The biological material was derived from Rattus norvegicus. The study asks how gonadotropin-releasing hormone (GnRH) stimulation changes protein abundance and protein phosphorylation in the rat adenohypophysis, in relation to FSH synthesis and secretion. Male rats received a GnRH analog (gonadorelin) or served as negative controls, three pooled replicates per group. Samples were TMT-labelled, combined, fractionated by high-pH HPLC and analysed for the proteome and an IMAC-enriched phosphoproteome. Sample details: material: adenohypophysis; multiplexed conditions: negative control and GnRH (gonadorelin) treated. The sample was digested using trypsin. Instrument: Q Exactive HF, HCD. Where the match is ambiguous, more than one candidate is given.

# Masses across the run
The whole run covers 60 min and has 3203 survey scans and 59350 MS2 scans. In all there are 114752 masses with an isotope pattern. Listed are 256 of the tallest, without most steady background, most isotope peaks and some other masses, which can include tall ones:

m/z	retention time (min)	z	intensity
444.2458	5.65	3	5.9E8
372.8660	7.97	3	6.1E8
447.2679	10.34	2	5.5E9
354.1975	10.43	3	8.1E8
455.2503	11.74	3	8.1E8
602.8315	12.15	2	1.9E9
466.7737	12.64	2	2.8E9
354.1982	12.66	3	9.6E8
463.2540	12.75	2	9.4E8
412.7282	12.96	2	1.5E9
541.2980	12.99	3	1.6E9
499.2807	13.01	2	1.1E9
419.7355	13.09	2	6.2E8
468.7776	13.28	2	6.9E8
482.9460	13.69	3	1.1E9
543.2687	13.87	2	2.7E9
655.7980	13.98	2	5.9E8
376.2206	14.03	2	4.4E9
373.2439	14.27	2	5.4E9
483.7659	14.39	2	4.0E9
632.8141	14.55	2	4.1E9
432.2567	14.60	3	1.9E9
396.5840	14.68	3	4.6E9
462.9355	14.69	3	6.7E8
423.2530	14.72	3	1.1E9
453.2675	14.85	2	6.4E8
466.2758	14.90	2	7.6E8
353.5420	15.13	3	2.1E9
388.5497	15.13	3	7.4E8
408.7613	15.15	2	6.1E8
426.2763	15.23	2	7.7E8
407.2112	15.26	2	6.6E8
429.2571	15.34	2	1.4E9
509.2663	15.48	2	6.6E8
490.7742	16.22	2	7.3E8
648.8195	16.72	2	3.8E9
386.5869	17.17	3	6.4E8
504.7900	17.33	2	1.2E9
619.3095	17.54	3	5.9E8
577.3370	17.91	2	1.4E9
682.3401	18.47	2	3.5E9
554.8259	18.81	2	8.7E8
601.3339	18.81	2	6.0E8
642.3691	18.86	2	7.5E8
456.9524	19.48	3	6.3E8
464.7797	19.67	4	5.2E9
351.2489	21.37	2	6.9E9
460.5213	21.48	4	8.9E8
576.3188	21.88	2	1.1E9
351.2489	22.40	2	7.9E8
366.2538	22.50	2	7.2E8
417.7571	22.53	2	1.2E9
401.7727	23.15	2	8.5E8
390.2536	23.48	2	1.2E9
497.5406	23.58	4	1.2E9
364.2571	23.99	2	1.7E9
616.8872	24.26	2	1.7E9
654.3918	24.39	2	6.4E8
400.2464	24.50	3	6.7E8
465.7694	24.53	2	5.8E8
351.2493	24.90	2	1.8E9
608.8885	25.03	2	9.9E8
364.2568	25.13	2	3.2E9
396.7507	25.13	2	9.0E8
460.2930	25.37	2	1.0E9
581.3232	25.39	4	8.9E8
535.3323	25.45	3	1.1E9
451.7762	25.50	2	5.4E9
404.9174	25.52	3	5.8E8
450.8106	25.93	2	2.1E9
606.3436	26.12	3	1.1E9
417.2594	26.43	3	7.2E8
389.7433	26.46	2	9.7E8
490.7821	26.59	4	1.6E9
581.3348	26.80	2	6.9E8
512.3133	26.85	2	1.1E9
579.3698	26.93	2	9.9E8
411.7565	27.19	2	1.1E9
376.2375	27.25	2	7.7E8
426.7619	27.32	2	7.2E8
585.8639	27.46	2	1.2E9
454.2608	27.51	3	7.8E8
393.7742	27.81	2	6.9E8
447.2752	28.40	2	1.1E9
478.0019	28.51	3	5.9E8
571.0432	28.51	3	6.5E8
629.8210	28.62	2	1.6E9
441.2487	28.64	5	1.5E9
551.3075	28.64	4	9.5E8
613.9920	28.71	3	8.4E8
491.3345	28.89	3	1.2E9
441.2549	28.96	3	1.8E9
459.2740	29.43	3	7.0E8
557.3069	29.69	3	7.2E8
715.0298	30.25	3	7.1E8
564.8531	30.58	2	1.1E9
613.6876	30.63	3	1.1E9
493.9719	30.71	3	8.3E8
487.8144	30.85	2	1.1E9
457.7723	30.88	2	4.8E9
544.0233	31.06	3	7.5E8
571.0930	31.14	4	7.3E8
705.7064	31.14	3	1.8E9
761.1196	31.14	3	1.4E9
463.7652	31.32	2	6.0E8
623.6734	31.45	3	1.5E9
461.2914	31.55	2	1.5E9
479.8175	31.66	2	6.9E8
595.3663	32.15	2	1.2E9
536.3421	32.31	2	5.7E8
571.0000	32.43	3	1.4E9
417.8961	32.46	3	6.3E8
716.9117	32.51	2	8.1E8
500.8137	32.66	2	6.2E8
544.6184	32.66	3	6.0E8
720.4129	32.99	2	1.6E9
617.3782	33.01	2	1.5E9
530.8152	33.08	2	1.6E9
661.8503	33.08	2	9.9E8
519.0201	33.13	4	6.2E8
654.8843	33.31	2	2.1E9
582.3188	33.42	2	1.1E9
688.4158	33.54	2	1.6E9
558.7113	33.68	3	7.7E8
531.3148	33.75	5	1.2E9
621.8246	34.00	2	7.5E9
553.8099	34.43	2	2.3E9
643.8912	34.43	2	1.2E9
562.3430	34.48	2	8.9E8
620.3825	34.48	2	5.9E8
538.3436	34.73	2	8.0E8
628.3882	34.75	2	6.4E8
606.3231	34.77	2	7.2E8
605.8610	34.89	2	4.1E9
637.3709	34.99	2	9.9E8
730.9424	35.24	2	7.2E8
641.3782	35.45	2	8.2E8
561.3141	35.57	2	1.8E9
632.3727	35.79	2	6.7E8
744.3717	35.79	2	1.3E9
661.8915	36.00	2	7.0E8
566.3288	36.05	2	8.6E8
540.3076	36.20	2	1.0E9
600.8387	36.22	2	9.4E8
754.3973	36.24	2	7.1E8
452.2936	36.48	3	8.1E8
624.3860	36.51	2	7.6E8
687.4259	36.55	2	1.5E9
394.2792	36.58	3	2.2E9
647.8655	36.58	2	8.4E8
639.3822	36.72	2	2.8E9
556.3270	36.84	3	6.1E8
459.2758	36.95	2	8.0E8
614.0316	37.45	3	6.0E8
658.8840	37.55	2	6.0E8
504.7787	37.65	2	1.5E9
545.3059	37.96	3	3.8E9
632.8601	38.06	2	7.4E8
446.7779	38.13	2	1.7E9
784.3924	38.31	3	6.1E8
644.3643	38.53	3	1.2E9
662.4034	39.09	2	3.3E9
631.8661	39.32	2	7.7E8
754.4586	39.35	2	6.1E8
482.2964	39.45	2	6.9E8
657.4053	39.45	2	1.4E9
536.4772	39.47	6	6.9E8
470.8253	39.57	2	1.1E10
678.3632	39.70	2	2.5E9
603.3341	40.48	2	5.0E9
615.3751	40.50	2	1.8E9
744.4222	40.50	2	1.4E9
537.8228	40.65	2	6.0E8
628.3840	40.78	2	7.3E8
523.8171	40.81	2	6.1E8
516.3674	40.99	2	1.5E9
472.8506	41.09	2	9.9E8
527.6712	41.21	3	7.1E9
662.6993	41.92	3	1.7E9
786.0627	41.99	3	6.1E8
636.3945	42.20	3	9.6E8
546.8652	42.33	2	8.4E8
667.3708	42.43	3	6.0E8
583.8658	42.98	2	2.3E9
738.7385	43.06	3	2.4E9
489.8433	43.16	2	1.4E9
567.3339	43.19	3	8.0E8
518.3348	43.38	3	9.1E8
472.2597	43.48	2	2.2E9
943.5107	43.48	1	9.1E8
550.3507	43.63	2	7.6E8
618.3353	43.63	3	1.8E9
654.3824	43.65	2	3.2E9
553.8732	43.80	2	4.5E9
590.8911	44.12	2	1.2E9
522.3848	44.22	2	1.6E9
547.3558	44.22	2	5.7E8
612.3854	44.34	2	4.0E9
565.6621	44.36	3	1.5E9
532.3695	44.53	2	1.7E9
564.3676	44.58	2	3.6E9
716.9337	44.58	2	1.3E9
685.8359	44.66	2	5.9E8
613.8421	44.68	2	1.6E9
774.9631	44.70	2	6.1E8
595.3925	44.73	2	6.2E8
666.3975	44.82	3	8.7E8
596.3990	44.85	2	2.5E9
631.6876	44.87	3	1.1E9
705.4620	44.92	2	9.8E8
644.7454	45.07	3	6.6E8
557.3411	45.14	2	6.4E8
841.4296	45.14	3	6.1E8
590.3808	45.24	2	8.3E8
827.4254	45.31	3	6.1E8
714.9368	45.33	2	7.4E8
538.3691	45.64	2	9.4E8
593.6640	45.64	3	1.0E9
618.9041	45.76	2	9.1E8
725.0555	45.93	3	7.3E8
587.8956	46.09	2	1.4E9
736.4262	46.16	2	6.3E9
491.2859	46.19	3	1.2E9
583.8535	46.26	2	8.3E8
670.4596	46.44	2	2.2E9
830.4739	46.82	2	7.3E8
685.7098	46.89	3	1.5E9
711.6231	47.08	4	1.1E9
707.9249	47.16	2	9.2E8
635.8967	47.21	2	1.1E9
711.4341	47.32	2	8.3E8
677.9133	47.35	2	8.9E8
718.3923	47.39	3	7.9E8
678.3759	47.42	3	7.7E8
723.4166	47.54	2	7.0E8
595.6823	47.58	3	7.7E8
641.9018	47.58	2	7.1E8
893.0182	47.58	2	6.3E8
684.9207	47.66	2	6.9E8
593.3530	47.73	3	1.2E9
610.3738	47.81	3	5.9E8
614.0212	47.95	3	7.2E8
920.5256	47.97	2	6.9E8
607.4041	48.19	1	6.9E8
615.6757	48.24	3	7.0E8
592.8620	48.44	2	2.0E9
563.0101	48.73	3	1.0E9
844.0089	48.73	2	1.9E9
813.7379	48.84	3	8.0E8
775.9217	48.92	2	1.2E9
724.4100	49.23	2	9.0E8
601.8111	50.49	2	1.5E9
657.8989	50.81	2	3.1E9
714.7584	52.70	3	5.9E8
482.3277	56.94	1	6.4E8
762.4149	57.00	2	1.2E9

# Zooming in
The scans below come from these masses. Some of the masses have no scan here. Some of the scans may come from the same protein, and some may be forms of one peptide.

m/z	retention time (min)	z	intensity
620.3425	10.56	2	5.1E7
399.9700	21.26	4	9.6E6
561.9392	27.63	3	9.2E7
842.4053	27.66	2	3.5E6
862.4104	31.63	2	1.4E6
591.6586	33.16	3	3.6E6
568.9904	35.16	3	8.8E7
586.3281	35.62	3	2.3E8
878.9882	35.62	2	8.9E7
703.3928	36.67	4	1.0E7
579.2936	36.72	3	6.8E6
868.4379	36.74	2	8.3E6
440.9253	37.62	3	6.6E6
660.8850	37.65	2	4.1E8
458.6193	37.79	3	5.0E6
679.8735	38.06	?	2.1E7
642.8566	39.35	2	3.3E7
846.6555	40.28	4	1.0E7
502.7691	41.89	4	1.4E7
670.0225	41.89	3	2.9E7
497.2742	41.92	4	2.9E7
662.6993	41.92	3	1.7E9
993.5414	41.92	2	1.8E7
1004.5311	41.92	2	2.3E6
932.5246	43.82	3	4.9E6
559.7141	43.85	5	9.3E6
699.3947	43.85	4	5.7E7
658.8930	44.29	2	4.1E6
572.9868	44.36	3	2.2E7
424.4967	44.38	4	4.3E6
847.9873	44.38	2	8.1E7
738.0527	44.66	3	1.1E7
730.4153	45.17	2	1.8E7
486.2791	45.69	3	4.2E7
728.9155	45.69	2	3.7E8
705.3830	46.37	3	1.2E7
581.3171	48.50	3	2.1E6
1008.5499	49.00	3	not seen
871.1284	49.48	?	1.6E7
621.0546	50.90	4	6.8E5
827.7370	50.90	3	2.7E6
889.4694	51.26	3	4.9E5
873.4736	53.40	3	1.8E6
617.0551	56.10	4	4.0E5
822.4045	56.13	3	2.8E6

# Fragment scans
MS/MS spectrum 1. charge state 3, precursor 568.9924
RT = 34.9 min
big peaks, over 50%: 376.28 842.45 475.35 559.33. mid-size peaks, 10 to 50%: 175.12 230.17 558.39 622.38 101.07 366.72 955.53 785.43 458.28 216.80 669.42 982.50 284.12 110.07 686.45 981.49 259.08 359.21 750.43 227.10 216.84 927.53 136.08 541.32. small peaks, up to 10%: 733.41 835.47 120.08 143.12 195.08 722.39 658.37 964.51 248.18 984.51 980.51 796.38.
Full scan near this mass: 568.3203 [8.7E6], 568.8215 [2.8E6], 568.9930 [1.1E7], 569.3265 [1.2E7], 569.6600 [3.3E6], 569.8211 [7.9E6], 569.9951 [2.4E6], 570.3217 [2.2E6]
Proposed peptides: {"[TMT6plex]-EVTPEGLQM[Oxidation]VK[TMT6plex]": "99%"}
From: Bifunctional phosphoribosylaminoimidazole carboxylase/phosphoribosylaminoimidazole succinocarboxamide synthetase (Paics, P51583)
Peak identities: immonium Q (101.07), internal-PE (227.10), cleaved tag (230.17), internal-PEG (284.12), b1 (359.21), y1 (376.28), b2 (458.28), y2 (475.35), b3-H2O (541.32), y3-CH4SO (558.39), b3 (559.33), y3 (622.38), y4-NH3 (733.41), y4 (750.43), b5 (785.43), b6 (842.45), b7 (955.53)

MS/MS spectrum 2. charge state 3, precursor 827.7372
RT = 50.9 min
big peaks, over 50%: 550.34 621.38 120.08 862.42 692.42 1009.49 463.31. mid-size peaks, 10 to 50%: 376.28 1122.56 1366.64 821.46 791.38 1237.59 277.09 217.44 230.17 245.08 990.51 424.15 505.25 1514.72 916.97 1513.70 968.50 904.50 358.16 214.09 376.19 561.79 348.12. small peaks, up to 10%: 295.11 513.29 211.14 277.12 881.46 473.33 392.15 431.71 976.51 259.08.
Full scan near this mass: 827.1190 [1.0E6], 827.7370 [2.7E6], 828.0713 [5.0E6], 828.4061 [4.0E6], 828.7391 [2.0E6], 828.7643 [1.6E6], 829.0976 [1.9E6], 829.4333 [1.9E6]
Proposed peptides: {"[TMT6plex]-GPEYDAFLDEFM[Oxidation]EAASSK[TMT6plex]": "99%"}
From: NADP-dependent malic enzyme (Me1, P13697)
Peak identities: immonium F (120.08), cleaved tag (230.17), internal-DE (245.08), internal-M[Oxidation]E-H2O (259.08), internal-M[Oxidation]E (277.09), internal-EF (277.12), internal-M[Oxidation]EA (348.12), internal-LDE (358.16), y1 (376.28), internal-DEF (392.15), internal-EFM[Oxidation] (424.15), y2 (463.31), b3 (513.29), y3 (550.34), y4 (621.38), y5 (692.42), b5 (791.38), y6 (821.46), b6 (862.42), y7-CH4SO (904.50), y7 (968.50), b7 (1009.49), b8 (1122.56), b9 (1237.59), b10 (1366.64), b11 (1513.70), b11 13C (1514.72)

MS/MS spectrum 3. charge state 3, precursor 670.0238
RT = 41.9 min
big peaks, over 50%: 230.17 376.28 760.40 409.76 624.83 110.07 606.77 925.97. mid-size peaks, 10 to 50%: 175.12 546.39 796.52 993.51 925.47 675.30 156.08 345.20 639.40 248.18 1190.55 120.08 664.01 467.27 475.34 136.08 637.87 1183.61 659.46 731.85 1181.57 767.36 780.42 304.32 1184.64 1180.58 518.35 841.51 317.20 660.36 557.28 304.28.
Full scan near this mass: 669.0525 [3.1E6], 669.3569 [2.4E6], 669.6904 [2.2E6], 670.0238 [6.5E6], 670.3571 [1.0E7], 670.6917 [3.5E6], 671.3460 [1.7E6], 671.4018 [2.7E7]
Proposed peptides: {"[TMT6plex]-SLTNDWEDHLAVK[TMT6plex] with a sodium ion in place of a proton (+21.982 Da); the site is not settled": "90%"}
From: Heat shock protein HSP 90-beta (Hsp90ab1, P34058)
Peak identities: immonium H (110.07), cleaved tag (230.17), b1 (317.20), y1 (376.28), y6++ (467.27), y2 (475.34), y3 (546.39), y8++ (624.83), y4 (659.46), parent-H2O+++ (664.01), b9++ (675.30), b10++ (731.85), b5 (760.40), b11++ (767.36), y5 (796.52)

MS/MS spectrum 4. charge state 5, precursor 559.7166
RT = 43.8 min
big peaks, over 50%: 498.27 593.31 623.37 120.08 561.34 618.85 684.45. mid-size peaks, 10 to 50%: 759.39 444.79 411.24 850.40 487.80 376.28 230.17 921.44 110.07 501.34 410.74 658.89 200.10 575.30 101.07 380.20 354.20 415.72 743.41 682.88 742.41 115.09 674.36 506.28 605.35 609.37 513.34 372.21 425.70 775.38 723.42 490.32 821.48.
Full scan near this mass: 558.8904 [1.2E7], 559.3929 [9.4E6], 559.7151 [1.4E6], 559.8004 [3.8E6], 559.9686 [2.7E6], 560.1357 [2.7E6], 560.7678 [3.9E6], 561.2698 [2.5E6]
Proposed peptides: {"[TMT6plex]-MK[TMT6plex]GLIDEANQDFTNRINK[TMT6plex]": "99%"}
From: Fibrinogen alpha chain (Fga, P06399)
Peak identities: immonium Q (101.07), immonium F (120.08), cleaved tag (230.17), y1 (376.28), b4++ (444.79), y6++ (487.80), y2 (490.32), b5++ (501.34), y7++ (561.34), y8++ (618.85), b7++ (623.37), b8++ (658.89), y9-NH3++ (674.36), y9++ (682.88)

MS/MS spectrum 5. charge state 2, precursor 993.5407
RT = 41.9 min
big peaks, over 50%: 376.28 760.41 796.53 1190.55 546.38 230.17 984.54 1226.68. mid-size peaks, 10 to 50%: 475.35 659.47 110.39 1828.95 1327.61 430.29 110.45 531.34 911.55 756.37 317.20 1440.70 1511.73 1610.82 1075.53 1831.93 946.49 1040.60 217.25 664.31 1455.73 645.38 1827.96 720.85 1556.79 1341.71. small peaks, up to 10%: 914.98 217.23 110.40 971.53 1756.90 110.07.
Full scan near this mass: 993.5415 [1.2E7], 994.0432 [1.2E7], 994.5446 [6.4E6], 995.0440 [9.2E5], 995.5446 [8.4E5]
Against scan 3, the neutral mass is about 21.98 Da lighter. The peaks in common include that scan's b1, b5, y1, y2, y3, y4 and y5. Shifted by that mass, divided by the ion's charge: that scan's b9++ to 664.31, b10++ to 720.85, b11++ to 756.37.
Proposed peptides: {"[TMT6plex]-SLTNDWEDHLAVK[TMT6plex]": "99%"}
From: Heat shock protein HSP 90-beta (Hsp90ab1, P34058)
Peak identities: immonium H (110.07), cleaved tag (230.17), b1 (317.20), y1 (376.28), b2 (430.29), y2 (475.35), b3 (531.34), y3 (546.38), b4 (645.38), y4 (659.47), b9++ (664.31), b10++ (720.85), b11++ (756.37), b5 (760.41), y5 (796.53), y6 (911.55), b6 (946.49), parent-H2O++ (984.54), y7 (1040.60), b7 (1075.53), b8 (1190.55), y8 (1226.68), b9 (1327.61), y9 (1341.71), b10 (1440.70), y10 (1455.73), b11 (1511.73), y11 (1556.79), b12 (1610.82)

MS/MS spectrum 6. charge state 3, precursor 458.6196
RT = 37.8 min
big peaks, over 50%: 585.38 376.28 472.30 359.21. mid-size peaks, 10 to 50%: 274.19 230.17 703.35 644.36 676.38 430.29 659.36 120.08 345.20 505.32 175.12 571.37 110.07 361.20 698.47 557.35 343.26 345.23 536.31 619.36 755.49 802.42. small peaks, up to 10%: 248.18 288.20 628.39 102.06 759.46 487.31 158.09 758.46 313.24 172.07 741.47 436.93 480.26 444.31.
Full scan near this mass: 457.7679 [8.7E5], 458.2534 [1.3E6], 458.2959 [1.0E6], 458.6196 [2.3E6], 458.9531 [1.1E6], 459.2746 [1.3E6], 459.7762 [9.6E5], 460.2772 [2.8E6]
Proposed peptides: {"[TMT6plex]-ELLIGNEK[TMT6plex]": "99%"}
From: Fibrinogen alpha chain (Fga, P06399)
Peak identities: immonium E (102.06), internal-GN (172.07), cleaved tag (230.17), b1 (359.21), y1 (376.28), b2 (472.30), y2-H2O (487.31), y2 (505.32), b3 (585.38), y3 (619.36), y4-NH3 (659.36), y4 (676.38), b4 (698.47), b5 (755.49)

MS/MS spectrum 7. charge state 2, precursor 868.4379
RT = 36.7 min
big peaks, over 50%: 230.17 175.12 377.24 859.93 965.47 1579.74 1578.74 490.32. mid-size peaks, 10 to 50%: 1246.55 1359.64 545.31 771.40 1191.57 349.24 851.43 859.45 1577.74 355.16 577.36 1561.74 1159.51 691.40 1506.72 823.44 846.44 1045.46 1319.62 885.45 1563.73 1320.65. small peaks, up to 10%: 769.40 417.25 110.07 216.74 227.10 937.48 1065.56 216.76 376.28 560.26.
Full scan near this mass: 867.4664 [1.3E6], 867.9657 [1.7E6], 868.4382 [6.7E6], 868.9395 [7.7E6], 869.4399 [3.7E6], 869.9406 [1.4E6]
Proposed peptides: {"[TMT6plex]-FLSNC[Carbamidomethyl]NPEQLER": "99%"}
From: Small ribosomal subunit protein mS29 (Dap3, A6J6B2)
Peak identities: y1 (175.12), internal-PE (227.10), cleaved tag (230.17), a1 (349.24), internal-PEQ (355.16), b1 (377.24), y3 (417.25), b2 (490.32), y4 (545.31), b3 (577.36), b4 (691.40), y6 (771.40), a5 (823.44), b5 (851.43), parent-NH3++ (859.93), y7 (885.45), a6 (937.48), b6 (965.47), y8 (1045.46), y9 (1159.51), b8 (1191.57), y10 (1246.55), b9 (1319.62), y11 (1359.64), b11 (1561.74)

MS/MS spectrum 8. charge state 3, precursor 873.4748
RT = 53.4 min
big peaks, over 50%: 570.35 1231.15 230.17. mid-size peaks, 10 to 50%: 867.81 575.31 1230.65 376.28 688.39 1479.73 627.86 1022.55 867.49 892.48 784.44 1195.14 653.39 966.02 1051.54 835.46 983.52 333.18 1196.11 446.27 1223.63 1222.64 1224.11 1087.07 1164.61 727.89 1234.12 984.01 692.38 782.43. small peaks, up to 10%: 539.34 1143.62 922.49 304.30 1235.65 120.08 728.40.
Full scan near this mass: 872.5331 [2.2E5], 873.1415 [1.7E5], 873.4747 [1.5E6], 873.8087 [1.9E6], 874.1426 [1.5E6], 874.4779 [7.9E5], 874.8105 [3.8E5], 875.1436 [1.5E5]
Proposed peptides: {"[TMT6plex]-CLELFSELAEDK[TMT6plex]ENYK[TMT6plex]": "99%"}
From: Heat shock protein HSP 90-beta (Hsp90ab1, P34058)
Peak identities: immonium F (120.08), cleaved tag (230.17), b1 (333.18), y1 (376.28), b2 (446.27), y2 (539.34), y5++ (570.35), b3 (575.31), y6++ (627.86), y3 (653.39), b4 (688.39), y7++ (692.38), y8++ (727.89), y4 (782.43), y9++ (784.44), b5 (835.46), parent-NH3+++ (867.81), y11++ (892.48), b6 (922.49), y12++ (966.02), b13++ (983.52), y13++ (1022.55), b7 (1051.54), y14++ (1087.07), y15++ (1143.62), b8 (1164.61), b9 (1235.65), b11 (1479.73)

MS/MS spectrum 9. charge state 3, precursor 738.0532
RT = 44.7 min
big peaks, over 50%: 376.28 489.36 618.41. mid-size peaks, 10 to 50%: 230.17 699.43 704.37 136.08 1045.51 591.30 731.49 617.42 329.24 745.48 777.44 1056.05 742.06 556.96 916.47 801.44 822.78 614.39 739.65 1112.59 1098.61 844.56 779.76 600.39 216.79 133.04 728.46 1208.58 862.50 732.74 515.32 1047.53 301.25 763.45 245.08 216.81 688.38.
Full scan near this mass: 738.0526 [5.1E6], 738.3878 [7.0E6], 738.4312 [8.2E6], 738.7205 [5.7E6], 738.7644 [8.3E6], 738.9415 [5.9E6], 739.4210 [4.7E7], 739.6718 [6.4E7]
Proposed peptides: {"[TMT6plex]-MTEPIDEYC[Carbamidomethyl]VQQLK[TMT6plex]": "99%"}
From: Heat shock protein HSP 90-beta (Hsp90ab1, P34058)
Peak identities: immonium C(cam) (133.04), immonium Y (136.08), cleaved tag (230.17), internal-DE (245.08), y1 (376.28), y2 (489.36), b3 (591.30), y3-NH3 (600.39), y3 (617.42), y4-NH3 (728.46), y4 (745.48), b5 (801.44), y5 (844.56), b6 (916.47), b7 (1045.51), b8 (1208.58)

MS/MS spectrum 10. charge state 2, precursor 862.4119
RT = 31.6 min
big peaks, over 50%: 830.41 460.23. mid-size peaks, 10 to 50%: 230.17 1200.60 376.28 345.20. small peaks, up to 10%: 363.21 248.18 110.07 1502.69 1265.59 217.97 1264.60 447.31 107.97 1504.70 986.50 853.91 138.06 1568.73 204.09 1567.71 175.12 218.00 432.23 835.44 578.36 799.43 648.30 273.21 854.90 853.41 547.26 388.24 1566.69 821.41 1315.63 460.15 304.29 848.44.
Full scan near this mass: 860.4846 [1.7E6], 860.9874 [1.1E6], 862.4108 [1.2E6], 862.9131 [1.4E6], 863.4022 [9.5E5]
Proposed peptides: {"[TMT6plex]-DN[Deamidated]STM[Oxidation]GYMMAK[TMT6plex]": "65%", "[TMT6plex]-DN[Deamidated]STMGYM[Oxidation]MAK[TMT6plex]": "30%"}
These differ only in where the modification sits.
From: Heat shock protein HSP 90-beta (Hsp90ab1, P34058)
Peak identities for the first candidate: cleaved tag (230.17), b1 (345.20), y1 (376.28), a2 (432.23), y2 (447.31), b2 (460.23), b3 (547.26), y3 (578.36), parent-CH4SO++ (830.41), parent-H2O++ (853.41), parent-H2O++ 13C (853.91), y9-CH4SO (1200.60), y9 (1264.60), y9 13C (1265.59), y10-CH4SO (1315.63)

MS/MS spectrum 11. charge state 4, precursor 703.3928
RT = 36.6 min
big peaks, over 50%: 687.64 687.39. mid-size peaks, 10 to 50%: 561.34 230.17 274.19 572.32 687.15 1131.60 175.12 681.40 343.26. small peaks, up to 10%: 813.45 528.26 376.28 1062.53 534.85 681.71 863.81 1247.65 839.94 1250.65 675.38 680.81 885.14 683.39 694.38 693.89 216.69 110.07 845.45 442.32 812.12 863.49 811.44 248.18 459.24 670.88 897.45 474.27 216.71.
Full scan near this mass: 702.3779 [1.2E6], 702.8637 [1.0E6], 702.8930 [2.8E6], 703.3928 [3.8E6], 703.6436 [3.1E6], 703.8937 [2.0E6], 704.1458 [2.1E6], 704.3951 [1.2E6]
Proposed peptides: {"[TMT6plex]-M[Oxidation]K[TMT6plex]GLIDEANQDFTNRINK[TMT6plex]": "90%"}
From: Fibrinogen alpha chain (Fga, P06399)
Peak identities: cleaved tag (230.17), y1 (376.28), y7++ (561.34), parent-CH4SO++++ (687.39), parent-CH4SO++++ 13C (687.64), y17+++ (812.12), y12++ (839.94), b11++ (845.45), y13++ (897.45)

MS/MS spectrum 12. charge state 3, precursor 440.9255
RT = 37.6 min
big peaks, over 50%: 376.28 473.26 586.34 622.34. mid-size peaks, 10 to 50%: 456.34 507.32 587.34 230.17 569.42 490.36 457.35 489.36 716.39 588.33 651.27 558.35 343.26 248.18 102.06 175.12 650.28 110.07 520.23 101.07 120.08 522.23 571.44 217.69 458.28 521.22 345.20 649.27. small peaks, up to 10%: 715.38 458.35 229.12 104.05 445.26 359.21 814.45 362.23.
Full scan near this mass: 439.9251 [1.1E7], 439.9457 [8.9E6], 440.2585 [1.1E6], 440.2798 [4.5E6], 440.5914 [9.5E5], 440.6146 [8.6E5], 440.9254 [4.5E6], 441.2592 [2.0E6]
Proposed peptides: {"[TMT6plex]-DQLIDMK[TMT6plex]": "85%", "[TMT6plex]-DQIEVMK[TMT6plex]": "10%"}
The fragments do not clearly separate these candidates.
From: Fibrinogen alpha chain (Fga, P06399)
Peak identities for the first candidate: immonium Q (101.07), immonium M (104.05), internal-ID (229.12), cleaved tag (230.17), b1 (345.20), y4-H2O++ (359.21), y1 (376.28), a2 (445.26), b2 (473.26), y2 (507.32), a3 (558.35), b3 (586.34), y3 (622.34), b5 (814.45)

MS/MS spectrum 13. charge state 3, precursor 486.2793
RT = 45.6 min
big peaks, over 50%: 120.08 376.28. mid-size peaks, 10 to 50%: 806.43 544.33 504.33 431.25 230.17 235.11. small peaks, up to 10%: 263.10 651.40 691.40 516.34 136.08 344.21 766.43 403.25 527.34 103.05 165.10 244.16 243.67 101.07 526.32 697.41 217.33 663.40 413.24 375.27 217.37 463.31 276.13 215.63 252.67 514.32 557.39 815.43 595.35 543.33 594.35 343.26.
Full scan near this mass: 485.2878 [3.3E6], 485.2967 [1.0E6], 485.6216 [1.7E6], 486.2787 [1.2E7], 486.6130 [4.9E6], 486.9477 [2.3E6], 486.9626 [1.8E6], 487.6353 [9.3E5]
Proposed peptides: {"[TMT6plex]-NSLFDFQK[TMT6plex]": "99%"}
From: Fibrinogen alpha chain (Fga, P06399)
Peak identities: immonium Q (101.07), immonium F (120.08), cleaved tag (230.17), internal-FD-CO (235.11), y2-NH3++ (244.16), y2++ (252.67), internal-FD (263.10), internal-FQ (276.13), b1 (344.21), y1 (376.28), a2 (403.25), b2-H2O (413.24), b2 (431.25), y2 (504.33), a3 (516.34), b3-H2O (526.32), b3 (544.33), y3 (651.40), a4 (663.40), b4 (691.40), y4 (766.43), b5 (806.43)

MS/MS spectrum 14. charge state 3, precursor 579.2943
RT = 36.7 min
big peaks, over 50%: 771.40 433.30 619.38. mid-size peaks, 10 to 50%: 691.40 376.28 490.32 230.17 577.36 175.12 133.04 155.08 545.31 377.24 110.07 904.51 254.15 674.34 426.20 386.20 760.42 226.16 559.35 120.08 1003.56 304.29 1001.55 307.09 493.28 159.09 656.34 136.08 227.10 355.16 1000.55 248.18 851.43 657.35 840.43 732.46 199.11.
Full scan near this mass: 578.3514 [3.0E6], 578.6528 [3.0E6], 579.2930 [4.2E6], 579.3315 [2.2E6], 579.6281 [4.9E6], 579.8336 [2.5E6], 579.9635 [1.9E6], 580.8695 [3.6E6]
Same neutral mass as scan 7, in a different charge state and at about the same time. Shared peaks include scan 7's b1, b2, b3, b4, b5, y1, y4 and y6.
Proposed peptides: {"[TMT6plex]-FLSNC[Carbamidomethyl]NPEQLER": "99%"}
From: Small ribosomal subunit protein mS29 (Dap3, A6J6B2)
Peak identities: immonium F (120.08), immonium C(cam) (133.04), y1 (175.12), cleaved tag (230.17), internal-PEQ (355.16), b1 (377.24), y6++ (386.20), b2 (490.32), y4 (545.31), b3-H2O (559.35), b3 (577.36), y5-H2O (656.34), y5 (674.34), b4 (691.40), y6 (771.40), b5 (851.43)

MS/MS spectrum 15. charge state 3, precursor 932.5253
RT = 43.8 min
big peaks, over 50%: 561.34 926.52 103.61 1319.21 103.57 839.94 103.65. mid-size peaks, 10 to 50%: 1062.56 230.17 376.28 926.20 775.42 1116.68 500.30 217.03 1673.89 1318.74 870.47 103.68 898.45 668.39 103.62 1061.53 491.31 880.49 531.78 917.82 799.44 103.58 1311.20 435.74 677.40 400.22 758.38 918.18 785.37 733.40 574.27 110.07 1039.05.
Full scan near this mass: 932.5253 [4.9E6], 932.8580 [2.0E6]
Proposed peptides: {"[TMT6plex]-MK[TMT6plex]GLIDEANQDFTNRINK[TMT6plex] as its M+1 isotope": "75%"}
From: Fibrinogen alpha chain (Fga, P06399), if the peptide is right
Peak identities: cleaved tag (230.17), y1 (376.28), y7++ (561.34), y11++ (775.42), y12++ (839.94), parent-H2O+++ (926.20), parent-NH3+++ (926.52), y16++ (1039.05), b6 (1116.68), b11 (1673.89)

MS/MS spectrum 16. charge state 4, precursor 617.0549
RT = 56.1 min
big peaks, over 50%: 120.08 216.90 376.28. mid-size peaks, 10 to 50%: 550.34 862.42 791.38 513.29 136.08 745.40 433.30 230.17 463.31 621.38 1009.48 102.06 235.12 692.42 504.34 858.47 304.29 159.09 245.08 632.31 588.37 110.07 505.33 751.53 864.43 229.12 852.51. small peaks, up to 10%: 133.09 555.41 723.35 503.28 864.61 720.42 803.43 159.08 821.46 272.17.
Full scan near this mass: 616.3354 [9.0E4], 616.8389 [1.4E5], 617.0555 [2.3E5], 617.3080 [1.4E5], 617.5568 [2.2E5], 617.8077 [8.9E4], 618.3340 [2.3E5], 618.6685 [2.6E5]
Compared with scan 2, this peptide measures about 16.00 Da lighter. Shared peaks include that scan's b5, b6, y1, y2, y3, y4, y5 and y6.
Proposed peptides: {"[TMT6plex]-GPEYDAFLDEFMEAASSK[TMT6plex]": "99%"}
From: NADP-dependent malic enzyme (Me1, P13697)
Peak identities: immonium E (102.06), immonium F (120.08), immonium Y (136.08), internal-AS (159.08), internal-LD (229.12), cleaved tag (230.17), internal-DE (245.08), y1 (376.28), y2 (463.31), b3 (513.29), y3 (550.34), y4 (621.38), y5 (692.42), b5 (791.38), y6 (821.46), b6 (862.42)

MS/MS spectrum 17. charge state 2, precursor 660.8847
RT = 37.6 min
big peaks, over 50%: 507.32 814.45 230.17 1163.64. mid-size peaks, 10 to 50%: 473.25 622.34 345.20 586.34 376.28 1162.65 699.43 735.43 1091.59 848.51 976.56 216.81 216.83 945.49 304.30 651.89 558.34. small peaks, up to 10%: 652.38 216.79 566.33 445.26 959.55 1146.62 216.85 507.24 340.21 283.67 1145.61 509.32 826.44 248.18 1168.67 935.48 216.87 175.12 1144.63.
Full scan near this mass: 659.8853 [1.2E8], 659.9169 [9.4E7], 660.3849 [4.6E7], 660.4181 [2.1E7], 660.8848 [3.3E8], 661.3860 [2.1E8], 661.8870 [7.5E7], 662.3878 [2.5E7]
Same neutral mass as scan 12, in a different charge state and at about the same time. Shared peaks include scan 12's b1, b2, b3, b5, y1, y2 and y3.
Proposed peptides: {"[TMT6plex]-DQLIDMK[TMT6plex]": "99%"}
From: Fibrinogen alpha chain (Fga, P06399)
Peak identities: cleaved tag (230.17), b1 (345.20), y1 (376.28), a2 (445.26), b2 (473.25), y2 (507.32), a3 (558.34), b3 (586.34), y3 (622.34), parent-H2O++ (651.89), parent-NH3++ (652.38), b4 (699.43), y4 (735.43), b5 (814.45), y5 (848.51), b6 (945.49), y6-NH3 (959.55), y6 (976.56)

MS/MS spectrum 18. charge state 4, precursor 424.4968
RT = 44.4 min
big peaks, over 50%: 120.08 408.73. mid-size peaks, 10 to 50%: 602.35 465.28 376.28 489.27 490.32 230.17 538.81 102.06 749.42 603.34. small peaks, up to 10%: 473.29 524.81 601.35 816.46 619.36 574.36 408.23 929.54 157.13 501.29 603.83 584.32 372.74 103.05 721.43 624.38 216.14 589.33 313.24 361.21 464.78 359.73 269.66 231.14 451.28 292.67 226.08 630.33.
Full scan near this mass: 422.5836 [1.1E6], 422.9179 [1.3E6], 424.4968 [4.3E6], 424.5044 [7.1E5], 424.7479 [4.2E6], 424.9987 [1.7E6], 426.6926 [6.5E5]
Proposed peptides: {"[TMT6plex]-RAPFDLFENK[TMT6plex]": "99%"}
From: Heat shock protein HSP 90-beta (Hsp90ab1, P34058)
Peak identities: immonium E (102.06), immonium F (120.08), cleaved tag (230.17), y1 (376.28), b5++ (408.73), b6++ (465.28), y2-NH3 (473.29), y2 (490.32), b7++ (538.81), y3-H2O (601.35), y3 (619.36), b5 (816.46), b6 (929.54)

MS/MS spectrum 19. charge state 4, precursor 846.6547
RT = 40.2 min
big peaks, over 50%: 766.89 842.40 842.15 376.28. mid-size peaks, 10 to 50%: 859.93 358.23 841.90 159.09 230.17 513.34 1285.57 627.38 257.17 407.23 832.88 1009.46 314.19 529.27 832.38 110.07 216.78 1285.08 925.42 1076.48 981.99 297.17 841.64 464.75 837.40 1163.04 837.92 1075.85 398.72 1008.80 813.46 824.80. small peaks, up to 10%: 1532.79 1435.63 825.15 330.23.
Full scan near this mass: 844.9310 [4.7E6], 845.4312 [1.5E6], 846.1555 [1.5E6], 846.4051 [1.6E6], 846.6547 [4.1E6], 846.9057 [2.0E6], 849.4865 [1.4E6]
Proposed peptides: {"[TMT6plex]-QPSQC[Carbamidomethyl]K[TMT6plex]ETDWPFC[Carbamidomethyl]SDEDWNHK[TMT6plex] as its M+2 isotope": "99%"}
From: Fibrinogen alpha chain (Fga, P06399)
Peak identities: immonium H (110.07), immonium W (159.09), cleaved tag (230.17), y2++ (257.17), y3++ (314.19), a1 (330.23), b1 (358.23), y1 (376.28), y4-NH3++ (398.72), y4++ (407.23), y5++ (464.75), y2 (513.34), y6++ (529.27), y3 (627.38), b9++ (766.89), y4 (813.46), y11++ (832.38), y11++ 13C (832.88), parent-H2O++++ (841.64), parent-NH3++++ (841.90), parent-NH3++++ 13C (842.15), parent-NH3++++ 13C2 (842.40), b10++ (859.93), y12++ (925.42), b12++ (981.99), y20+++ (1008.80), b15++ (1163.04), b17++ (1285.08), b17++ 13C (1285.57), b9 (1532.79)

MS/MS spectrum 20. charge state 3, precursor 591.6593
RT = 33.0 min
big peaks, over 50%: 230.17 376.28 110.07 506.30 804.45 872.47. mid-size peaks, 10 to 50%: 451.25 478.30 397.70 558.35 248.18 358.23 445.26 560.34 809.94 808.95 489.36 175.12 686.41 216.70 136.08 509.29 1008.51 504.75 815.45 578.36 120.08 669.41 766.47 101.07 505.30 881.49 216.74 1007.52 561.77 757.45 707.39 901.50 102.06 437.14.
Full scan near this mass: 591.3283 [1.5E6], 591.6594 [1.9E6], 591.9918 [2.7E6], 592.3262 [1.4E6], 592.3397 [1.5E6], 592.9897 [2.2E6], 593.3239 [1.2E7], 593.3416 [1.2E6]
Proposed peptides: {"[TMT6plex]-SQLQEGPPEW[Oxidation]K[TMT6plex]": "90%"}
From: Fibrinogen alpha chain (Fga, P06399)
Peak identities: immonium Q (101.07), immonium E (102.06), cleaved tag (230.17), y1 (376.28), b2 (445.26), y5++ (451.25), b3 (558.35), y2-H2O (560.34), y2 (578.36), b4 (686.41), y3 (707.39), y4 (804.45), b5 (815.45), b6 (872.47), y5 (901.50)

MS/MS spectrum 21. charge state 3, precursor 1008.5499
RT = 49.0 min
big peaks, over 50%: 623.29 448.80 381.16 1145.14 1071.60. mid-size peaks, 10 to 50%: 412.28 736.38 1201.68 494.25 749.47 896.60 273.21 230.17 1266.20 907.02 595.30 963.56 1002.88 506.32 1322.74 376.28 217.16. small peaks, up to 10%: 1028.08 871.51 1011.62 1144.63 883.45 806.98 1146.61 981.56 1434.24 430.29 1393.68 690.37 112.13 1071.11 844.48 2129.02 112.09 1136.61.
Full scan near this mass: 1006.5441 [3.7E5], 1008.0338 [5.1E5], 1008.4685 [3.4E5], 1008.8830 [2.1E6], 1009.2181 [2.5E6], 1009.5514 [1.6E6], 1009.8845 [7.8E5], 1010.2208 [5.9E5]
Proposed peptides: {"[TMT6plex]-C[Trioxidation]LELFSELAEDK[TMT6plex]ENYK[TMT6plex]K[TMT6plex]": "40%"}
From: Heat shock protein HSP 90-beta (Hsp90ab1, P34058), if the peptide is right
Peak identities: cleaved tag (230.17), y1 (376.28), b1 (381.16), y3++ (448.80), b2 (494.25), a3 (595.30), b3 (623.29), b4 (736.38), b5 (883.45), y3 (896.60), parent-NH3+++ (1002.88), y12++ (1071.11)

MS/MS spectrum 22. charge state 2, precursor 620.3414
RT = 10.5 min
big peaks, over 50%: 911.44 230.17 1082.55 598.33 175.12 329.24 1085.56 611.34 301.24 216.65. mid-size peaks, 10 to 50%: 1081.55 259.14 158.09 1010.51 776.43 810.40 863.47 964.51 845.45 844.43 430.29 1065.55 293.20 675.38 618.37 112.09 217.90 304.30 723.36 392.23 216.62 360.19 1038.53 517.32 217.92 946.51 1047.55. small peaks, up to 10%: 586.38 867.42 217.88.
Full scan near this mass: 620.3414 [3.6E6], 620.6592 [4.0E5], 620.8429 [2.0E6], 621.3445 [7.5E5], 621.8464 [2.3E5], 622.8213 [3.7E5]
Proposed peptides: {"[TMT6plex]-VTSTGTSTTR": "99%"}
From: Fibrinogen alpha chain (Fga, P06399)
Peak identities: immonium R-NH3 (112.09), y1-NH3 (158.09), y1 (175.12), cleaved tag (230.17), y2-NH3 (259.14), a1 (301.24), b1 (329.24), y3-NH3 (360.19), b2 (430.29), b3 (517.32), parent-H2O++ (611.34), b4 (618.37), b5 (675.38), y7 (723.36), b6 (776.43), y8 (810.40), b7-H2O (845.45), b7 (863.47), y9 (911.44), b8-H2O (946.51), b8 (964.51), b9-H2O (1047.55), b9 (1065.55)

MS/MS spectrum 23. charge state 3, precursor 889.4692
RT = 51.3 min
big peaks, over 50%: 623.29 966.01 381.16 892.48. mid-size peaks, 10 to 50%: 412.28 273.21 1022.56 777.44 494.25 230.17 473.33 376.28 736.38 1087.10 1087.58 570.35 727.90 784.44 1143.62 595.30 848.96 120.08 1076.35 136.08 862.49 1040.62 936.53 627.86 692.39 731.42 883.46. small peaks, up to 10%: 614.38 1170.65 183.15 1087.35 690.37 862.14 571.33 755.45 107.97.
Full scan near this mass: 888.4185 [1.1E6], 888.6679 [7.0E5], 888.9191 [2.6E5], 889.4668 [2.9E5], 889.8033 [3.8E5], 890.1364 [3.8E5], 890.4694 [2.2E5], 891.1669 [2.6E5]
Against scan 8, the neutral mass is about 47.98 Da heavier. Shared peaks include that scan's y6++, y7++, y8++, y9++, y11++, y12++, y13++ and y15++. Shifted by that mass: that scan's b1 to 381.16, b2 to 494.25, b3 to 623.29, b4 to 736.38.
Proposed peptides: {"[TMT6plex]-C[Trioxidation]LELFSELAEDK[TMT6plex]ENYK[TMT6plex]": "90%"}
From: Heat shock protein HSP 90-beta (Hsp90ab1, P34058)
Peak identities: immonium F (120.08), immonium Y (136.08), cleaved tag (230.17), y1 (376.28), b1 (381.16), b2 (494.25), y5++ (570.35), a3 (595.30), b3 (623.29), y6++ (627.86), y7++ (692.39), y8++ (727.90), b4 (736.38), y9++ (784.44), y10++ (848.96), parent-H2O+++ (883.46), y11++ (892.48), y12++ (966.01), y13++ (1022.56), y15++ (1143.62)

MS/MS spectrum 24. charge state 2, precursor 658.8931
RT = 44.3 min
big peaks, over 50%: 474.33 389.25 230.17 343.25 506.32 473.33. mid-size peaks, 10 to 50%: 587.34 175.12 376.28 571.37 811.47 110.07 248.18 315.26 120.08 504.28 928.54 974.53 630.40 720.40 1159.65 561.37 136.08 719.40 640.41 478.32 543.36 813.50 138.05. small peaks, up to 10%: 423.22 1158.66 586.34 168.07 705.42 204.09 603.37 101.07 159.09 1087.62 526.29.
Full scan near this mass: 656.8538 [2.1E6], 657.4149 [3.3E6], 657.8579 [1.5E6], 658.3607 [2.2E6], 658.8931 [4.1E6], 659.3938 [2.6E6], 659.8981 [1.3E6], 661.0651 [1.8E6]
Proposed peptides: {"[TMT6plex]-LYPPLN[Deamidated]TIR": "99%"}
From: NADP-dependent malic enzyme (Me1, P13697)
Peak identities: immonium Y (136.08), y1 (175.12), cleaved tag (230.17), a1 (315.26), b1 (343.25), y3 (389.25), internal-PPLN[Deamidated] (423.22), a2 (478.32), y4 (504.28), b2 (506.32), b3 (603.37), y7 (811.47), b5 (813.50), b6 (928.54), y8 (974.53)

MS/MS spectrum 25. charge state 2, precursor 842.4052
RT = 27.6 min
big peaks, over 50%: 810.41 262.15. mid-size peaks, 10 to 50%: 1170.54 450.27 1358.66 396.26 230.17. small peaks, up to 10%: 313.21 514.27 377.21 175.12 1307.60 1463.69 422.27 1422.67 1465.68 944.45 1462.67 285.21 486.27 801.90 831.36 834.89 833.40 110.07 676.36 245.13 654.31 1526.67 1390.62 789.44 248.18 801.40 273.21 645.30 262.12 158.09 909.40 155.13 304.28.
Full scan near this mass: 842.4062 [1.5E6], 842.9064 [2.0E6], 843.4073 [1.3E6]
Proposed peptides: {"[TMT6plex]-M[Oxidation]HPELGSFYDSR": "99%"}
From: Fibrinogen alpha chain (Fga, P06399)
Peak identities: immonium H (110.07), y1-NH3 (158.09), y1 (175.12), cleaved tag (230.17), y2-NH3 (245.13), y2 (262.15), b1 (377.21), b2-CH4SO (450.27), a2 (486.27), b2 (514.27), y11-H2O++ (645.30), b4-CH4SO (676.36), parent-CH4SO++ (810.41), y7 (831.36), parent-H2O++ (833.40), y8 (944.45), y10 (1170.54), y11 (1307.60), b10-CH4SO (1358.66), b10 (1422.67)

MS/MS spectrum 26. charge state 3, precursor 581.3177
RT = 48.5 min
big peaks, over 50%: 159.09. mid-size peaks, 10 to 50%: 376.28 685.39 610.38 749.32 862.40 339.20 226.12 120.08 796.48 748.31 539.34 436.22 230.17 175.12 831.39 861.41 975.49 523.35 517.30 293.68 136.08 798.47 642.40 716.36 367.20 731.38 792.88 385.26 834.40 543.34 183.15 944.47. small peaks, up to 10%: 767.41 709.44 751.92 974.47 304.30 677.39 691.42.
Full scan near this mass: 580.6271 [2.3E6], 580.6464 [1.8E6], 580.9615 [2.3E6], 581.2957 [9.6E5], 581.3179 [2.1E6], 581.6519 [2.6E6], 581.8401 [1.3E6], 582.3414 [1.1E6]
Proposed peptides: {"[TMT6plex]-TWPAIIDTDDLPR": "99%"}
From: Disco-interacting protein 2 homolog B (Dip2b, A0ABK0M0J6)
Peak identities: immonium W (159.09), y1 (175.12), cleaved tag (230.17), y3 (385.26), b2 (517.30), b4 (685.39), y6 (716.36), b5 (798.47), y7 (831.39), y8 (944.47)

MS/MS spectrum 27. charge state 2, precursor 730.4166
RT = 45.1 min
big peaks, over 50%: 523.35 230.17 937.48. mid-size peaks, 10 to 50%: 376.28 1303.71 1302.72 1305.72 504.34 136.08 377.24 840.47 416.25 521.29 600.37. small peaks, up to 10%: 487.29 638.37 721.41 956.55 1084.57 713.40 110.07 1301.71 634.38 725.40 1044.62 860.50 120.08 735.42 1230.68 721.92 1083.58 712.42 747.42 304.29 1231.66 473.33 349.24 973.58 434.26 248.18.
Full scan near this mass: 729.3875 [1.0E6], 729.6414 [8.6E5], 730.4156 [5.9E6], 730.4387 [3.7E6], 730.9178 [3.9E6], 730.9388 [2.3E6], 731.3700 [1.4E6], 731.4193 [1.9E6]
Proposed peptides: {"[TMT6plex]-FGSLTSN[Deamidated]FK[TMT6plex]": "99%"}
From: Fibrinogen alpha chain (Fga, P06399)
Peak identities: immonium F (120.08), cleaved tag (230.17), a1 (349.24), y1 (376.28), b1 (377.24), b2-H2O (416.25), b2 (434.26), b3 (521.29), y2 (523.35), b4 (634.38), y3 (638.37), parent-H2O++ (721.41), y4 (725.40), b5 (735.42), b7 (937.48), y8 (1083.58)

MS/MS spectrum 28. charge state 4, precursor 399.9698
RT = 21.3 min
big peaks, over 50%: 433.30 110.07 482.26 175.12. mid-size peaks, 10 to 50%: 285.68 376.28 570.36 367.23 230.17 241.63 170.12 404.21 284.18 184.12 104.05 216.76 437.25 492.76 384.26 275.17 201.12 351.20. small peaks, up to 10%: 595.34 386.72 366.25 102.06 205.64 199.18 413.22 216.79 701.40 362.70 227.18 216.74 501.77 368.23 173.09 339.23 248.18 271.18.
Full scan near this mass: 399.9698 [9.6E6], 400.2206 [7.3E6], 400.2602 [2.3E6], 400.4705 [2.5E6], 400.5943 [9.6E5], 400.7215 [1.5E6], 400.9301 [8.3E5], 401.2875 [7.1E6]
Proposed peptides: {"[TMT6plex]-HDLETAMHGK[TMT6plex]": "99%"}
From: CAP-Gly domain-containing linker protein 2 (Clip2, O55156)
Peak identities: immonium E (102.06), immonium M (104.05), immonium H (110.07), internal-TA (173.09), b1++ (184.12), cleaved tag (230.17), b2++ (241.63), y3++ (285.68), a1 (339.23), y4++ (351.20), b4++ (362.70), b1 (367.23), y1 (376.28), y5++ (386.72), b5-H2O++ (404.21), b5++ (413.22), y2 (433.30), y6++ (437.25), b2 (482.26), y7-H2O++ (492.76), y7++ (501.77), y3 (570.36), b3 (595.34), y4 (701.40)

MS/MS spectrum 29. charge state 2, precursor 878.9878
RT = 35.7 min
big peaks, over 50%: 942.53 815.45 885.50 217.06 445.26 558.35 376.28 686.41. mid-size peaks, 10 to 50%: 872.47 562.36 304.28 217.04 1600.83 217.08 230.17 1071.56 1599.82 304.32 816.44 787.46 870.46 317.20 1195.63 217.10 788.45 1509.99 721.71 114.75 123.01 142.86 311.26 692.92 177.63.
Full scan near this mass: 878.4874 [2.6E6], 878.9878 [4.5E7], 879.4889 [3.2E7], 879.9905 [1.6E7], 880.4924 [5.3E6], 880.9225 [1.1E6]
Compared with scan 20, this peptide measures about 16.00 Da lighter. The peaks in common include that scan's b2, b3, b4, b5, b6 and y1. Moved by the same mass: scan 20's y2 to 562.36, y4 to 788.45, y5 to 885.50.
Proposed peptides: {"[TMT6plex]-SQLQEGPPEWK[TMT6plex]": "99%"}
From: Fibrinogen alpha chain (Fga, P06399)
Peak identities: cleaved tag (230.17), b1 (317.20), y1 (376.28), b2 (445.26), b3 (558.35), y2 (562.36), b4 (686.41), y4 (788.45), b5 (815.45), parent-NH3++ (870.46), b6 (872.47), y5 (885.50), y6 (942.53), y7 (1071.56), b9 (1195.63)

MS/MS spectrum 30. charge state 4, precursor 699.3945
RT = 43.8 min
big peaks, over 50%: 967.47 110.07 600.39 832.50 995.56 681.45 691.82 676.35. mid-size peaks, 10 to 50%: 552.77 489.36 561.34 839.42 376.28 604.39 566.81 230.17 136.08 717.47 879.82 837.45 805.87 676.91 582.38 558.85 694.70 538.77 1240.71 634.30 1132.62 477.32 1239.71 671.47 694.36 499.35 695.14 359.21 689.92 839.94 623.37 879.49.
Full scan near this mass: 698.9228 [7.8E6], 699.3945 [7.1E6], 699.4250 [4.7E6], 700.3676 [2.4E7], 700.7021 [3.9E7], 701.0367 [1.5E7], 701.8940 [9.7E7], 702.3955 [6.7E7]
Same neutral mass as scan 4, at another charge and at about the same time. Recurring here: that scan's b7++, y1 and y7++.
Proposed peptides: {"[TMT6plex]-MK[TMT6plex]GLIDEANQDFTNRINK[TMT6plex]": "60%"}
From: Fibrinogen alpha chain (Fga, P06399), if the peptide is right
Peak identities: cleaved tag (230.17), y1 (376.28), b6++ (558.85), y7++ (561.34), b7++ (623.37), b11++ (837.45), y12++ (839.94)
Further peaks fit a co-eluting peptide: [TMT6plex]-DSPFYQHYDLDLK[TMT6plex]/3 at m/z 700.37, with y2 (489.36), y3 (604.39), b4 (676.35), y4 (717.47), y5 (832.50), b5 (839.42), b6 (967.47), y6 (995.56), y7 (1132.62)

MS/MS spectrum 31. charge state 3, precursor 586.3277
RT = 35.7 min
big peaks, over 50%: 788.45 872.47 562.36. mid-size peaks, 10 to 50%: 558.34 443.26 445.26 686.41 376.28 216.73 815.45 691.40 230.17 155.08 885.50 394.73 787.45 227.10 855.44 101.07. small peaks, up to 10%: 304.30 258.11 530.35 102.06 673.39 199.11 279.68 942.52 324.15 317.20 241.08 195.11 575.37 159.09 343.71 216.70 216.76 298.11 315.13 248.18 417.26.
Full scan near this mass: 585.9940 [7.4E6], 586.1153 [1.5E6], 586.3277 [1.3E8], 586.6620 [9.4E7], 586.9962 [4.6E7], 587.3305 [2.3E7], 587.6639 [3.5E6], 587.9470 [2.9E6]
The same neutral mass as scan 29, at another charge and at about the same time. Recurring here: scan 29's b4, b5, b6, y1, y2, y4, y5 and y6.
Proposed peptides: {"[TMT6plex]-SQLQEGPPEWK[TMT6plex]": "99%"}
From: Fibrinogen alpha chain (Fga, P06399)
Peak identities: immonium Q (101.07), immonium E (102.06), internal-GP (155.08), immonium W (159.09), internal-PP (195.11), internal-PE-CO (199.11), internal-PE (227.10), cleaved tag (230.17), internal-QE (258.11), internal-QEG (315.13), b1 (317.20), internal-PPE (324.15), y1 (376.28), y4++ (394.73), a2 (417.26), y5++ (443.26), b2 (445.26), a3 (530.35), b3 (558.34), y2 (562.36), y3-H2O (673.39), b4 (686.41), y3 (691.40), y4 (788.45), b5 (815.45), b6-NH3 (855.44), b6 (872.47), y5 (885.50), y6 (942.52)

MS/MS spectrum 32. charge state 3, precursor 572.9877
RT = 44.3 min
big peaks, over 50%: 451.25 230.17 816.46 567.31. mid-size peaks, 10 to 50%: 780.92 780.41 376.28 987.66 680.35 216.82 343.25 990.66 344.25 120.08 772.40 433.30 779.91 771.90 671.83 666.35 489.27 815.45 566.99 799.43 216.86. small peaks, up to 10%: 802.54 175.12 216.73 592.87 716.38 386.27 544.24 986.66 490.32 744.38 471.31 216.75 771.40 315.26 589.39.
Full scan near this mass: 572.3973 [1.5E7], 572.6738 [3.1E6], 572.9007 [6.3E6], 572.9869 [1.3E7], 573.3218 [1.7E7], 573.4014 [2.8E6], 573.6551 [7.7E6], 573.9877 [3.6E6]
Proposed peptides: {"[TMT6plex]-RAPFDLFENK[TMT6plex] plus a sodium ion in place of a proton (+21.982 Da), site not determined": "25%"}
From: Heat shock protein HSP 90-beta (Hsp90ab1, P34058), if the peptide is right
Peak identities: immonium F (120.08), cleaved tag (230.17), y1 (376.28), b1 (386.27), y5++ (451.25), y2 (490.32), parent-H2O+++ (566.99), parent-NH3+++ (567.31), y9++ (666.35), b5-NH3 (799.43), b5 (816.46)

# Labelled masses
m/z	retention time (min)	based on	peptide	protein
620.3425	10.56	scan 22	[TMT6plex]-VTSTGTSTTR	Fga
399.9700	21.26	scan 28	[TMT6plex]-HDLETAMHGK[TMT6plex]	Clip2
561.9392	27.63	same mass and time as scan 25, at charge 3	[TMT6plex]-M[Oxidation]HPELGSFYDSR	Fga
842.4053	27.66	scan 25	[TMT6plex]-M[Oxidation]HPELGSFYDSR	Fga
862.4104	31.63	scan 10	[TMT6plex]-DN[Deamidated]STM[Oxidation]GYMMAK[TMT6plex] (site uncertain)	Hsp90ab1
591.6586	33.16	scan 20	[TMT6plex]-SQLQEGPPEW[Oxidation]K[TMT6plex]	Fga
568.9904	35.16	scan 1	[TMT6plex]-EVTPEGLQM[Oxidation]VK[TMT6plex]	Paics
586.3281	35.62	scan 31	[TMT6plex]-SQLQEGPPEWK[TMT6plex]	Fga
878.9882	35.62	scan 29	[TMT6plex]-SQLQEGPPEWK[TMT6plex]	Fga
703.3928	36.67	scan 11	[TMT6plex]-M[Oxidation]K[TMT6plex]GLIDEANQDFTNRINK[TMT6plex]	Fga
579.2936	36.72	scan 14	[TMT6plex]-FLSNC[Carbamidomethyl]NPEQLER	Dap3
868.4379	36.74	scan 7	[TMT6plex]-FLSNC[Carbamidomethyl]NPEQLER	Dap3
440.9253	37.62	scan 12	[TMT6plex]-DQLIDMK[TMT6plex]	Fga
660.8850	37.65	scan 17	[TMT6plex]-DQLIDMK[TMT6plex]	Fga
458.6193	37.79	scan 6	[TMT6plex]-ELLIGNEK[TMT6plex]	Fga
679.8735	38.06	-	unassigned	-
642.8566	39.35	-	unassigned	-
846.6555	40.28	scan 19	[TMT6plex]-QPSQC[Carbamidomethyl]K[TMT6plex]ETDWPFC[Carbamidomethyl]SDEDWNHK[TMT6plex] as its M+2 isotope	Fga
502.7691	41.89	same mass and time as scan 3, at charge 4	[TMT6plex]-SLTNDWEDHLAVK[TMT6plex], carrying a sodium ion in place of a proton (+21.982 Da) at an undetermined site	Hsp90ab1
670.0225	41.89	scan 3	[TMT6plex]-SLTNDWEDHLAVK[TMT6plex], carrying a sodium ion in place of a proton (+21.982 Da) at an undetermined site	Hsp90ab1
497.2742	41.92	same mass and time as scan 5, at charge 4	[TMT6plex]-SLTNDWEDHLAVK[TMT6plex]	Hsp90ab1
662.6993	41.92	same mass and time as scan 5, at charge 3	[TMT6plex]-SLTNDWEDHLAVK[TMT6plex]	Hsp90ab1
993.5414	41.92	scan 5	[TMT6plex]-SLTNDWEDHLAVK[TMT6plex]	Hsp90ab1
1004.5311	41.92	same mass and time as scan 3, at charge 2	[TMT6plex]-SLTNDWEDHLAVK[TMT6plex] and a sodium ion in place of a proton (+21.982 Da), position not fixed by the fragments	Hsp90ab1
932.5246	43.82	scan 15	[TMT6plex]-MK[TMT6plex]GLIDEANQDFTNRINK[TMT6plex] as its M+1 isotope (uncertain)	Fga, if the peptide is right
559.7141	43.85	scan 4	[TMT6plex]-MK[TMT6plex]GLIDEANQDFTNRINK[TMT6plex]	Fga
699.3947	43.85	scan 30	[TMT6plex]-MK[TMT6plex]GLIDEANQDFTNRINK[TMT6plex] (uncertain)	Fga, if the peptide is right
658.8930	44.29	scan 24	[TMT6plex]-LYPPLN[Deamidated]TIR	Me1
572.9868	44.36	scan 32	[TMT6plex]-RAPFDLFENK[TMT6plex] and a sodium ion in place of a proton (+21.982 Da), position not fixed by the fragments (only a guess)	Hsp90ab1, if the peptide is right
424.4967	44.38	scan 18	[TMT6plex]-RAPFDLFENK[TMT6plex]	Hsp90ab1
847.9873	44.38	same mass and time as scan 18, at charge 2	[TMT6plex]-RAPFDLFENK[TMT6plex]	Hsp90ab1
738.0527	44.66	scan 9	[TMT6plex]-MTEPIDEYC[Carbamidomethyl]VQQLK[TMT6plex]	Hsp90ab1
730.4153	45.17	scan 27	[TMT6plex]-FGSLTSN[Deamidated]FK[TMT6plex]	Fga
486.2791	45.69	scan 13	[TMT6plex]-NSLFDFQK[TMT6plex]	Fga
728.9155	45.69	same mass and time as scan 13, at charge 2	[TMT6plex]-NSLFDFQK[TMT6plex]	Fga
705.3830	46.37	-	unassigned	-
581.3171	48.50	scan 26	[TMT6plex]-TWPAIIDTDDLPR	Dip2b
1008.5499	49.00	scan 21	[TMT6plex]-C[Trioxidation]LELFSELAEDK[TMT6plex]ENYK[TMT6plex]K[TMT6plex] (only a guess)	Hsp90ab1, if the peptide is right
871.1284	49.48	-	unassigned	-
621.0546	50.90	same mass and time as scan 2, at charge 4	[TMT6plex]-GPEYDAFLDEFM[Oxidation]EAASSK[TMT6plex]	Me1
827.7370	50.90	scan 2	[TMT6plex]-GPEYDAFLDEFM[Oxidation]EAASSK[TMT6plex]	Me1
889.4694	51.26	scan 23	[TMT6plex]-C[Trioxidation]LELFSELAEDK[TMT6plex]ENYK[TMT6plex]	Hsp90ab1
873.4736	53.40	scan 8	[TMT6plex]-CLELFSELAEDK[TMT6plex]ENYK[TMT6plex]	Hsp90ab1
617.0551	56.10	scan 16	[TMT6plex]-GPEYDAFLDEFMEAASSK[TMT6plex]	Me1
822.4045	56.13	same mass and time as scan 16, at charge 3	[TMT6plex]-GPEYDAFLDEFMEAASSK[TMT6plex]	Me1

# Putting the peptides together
- Scans 2, 16 and 24: 2 peptides of NADP-dependent malic enzyme (Me1, P13697). These scans cover residues 218-235 and 499-507 of its 572 residues.
- Scans 3, 5, 8, 9, 10, 18 and 23: 5 peptides of Heat shock protein HSP 90-beta (Hsp90ab1, P34058). These scans cover residues 307-319, 338-347, 412-427, 513-526 and 613-623 of its 724 residues. Scans 21 and 32 may belong here too.
- Scans 4, 6, 11, 12, 13, 17, 19, 20, 22, 25, 27, 29 and 31: 9 peptides of Fibrinogen alpha chain (Fga, P06399). These scans cover residues 44-64, 71-88, 91-98, 162-168, 240-250, 384-401 and 456-476 of its 782 residues. Scans 15 and 30 may belong here too.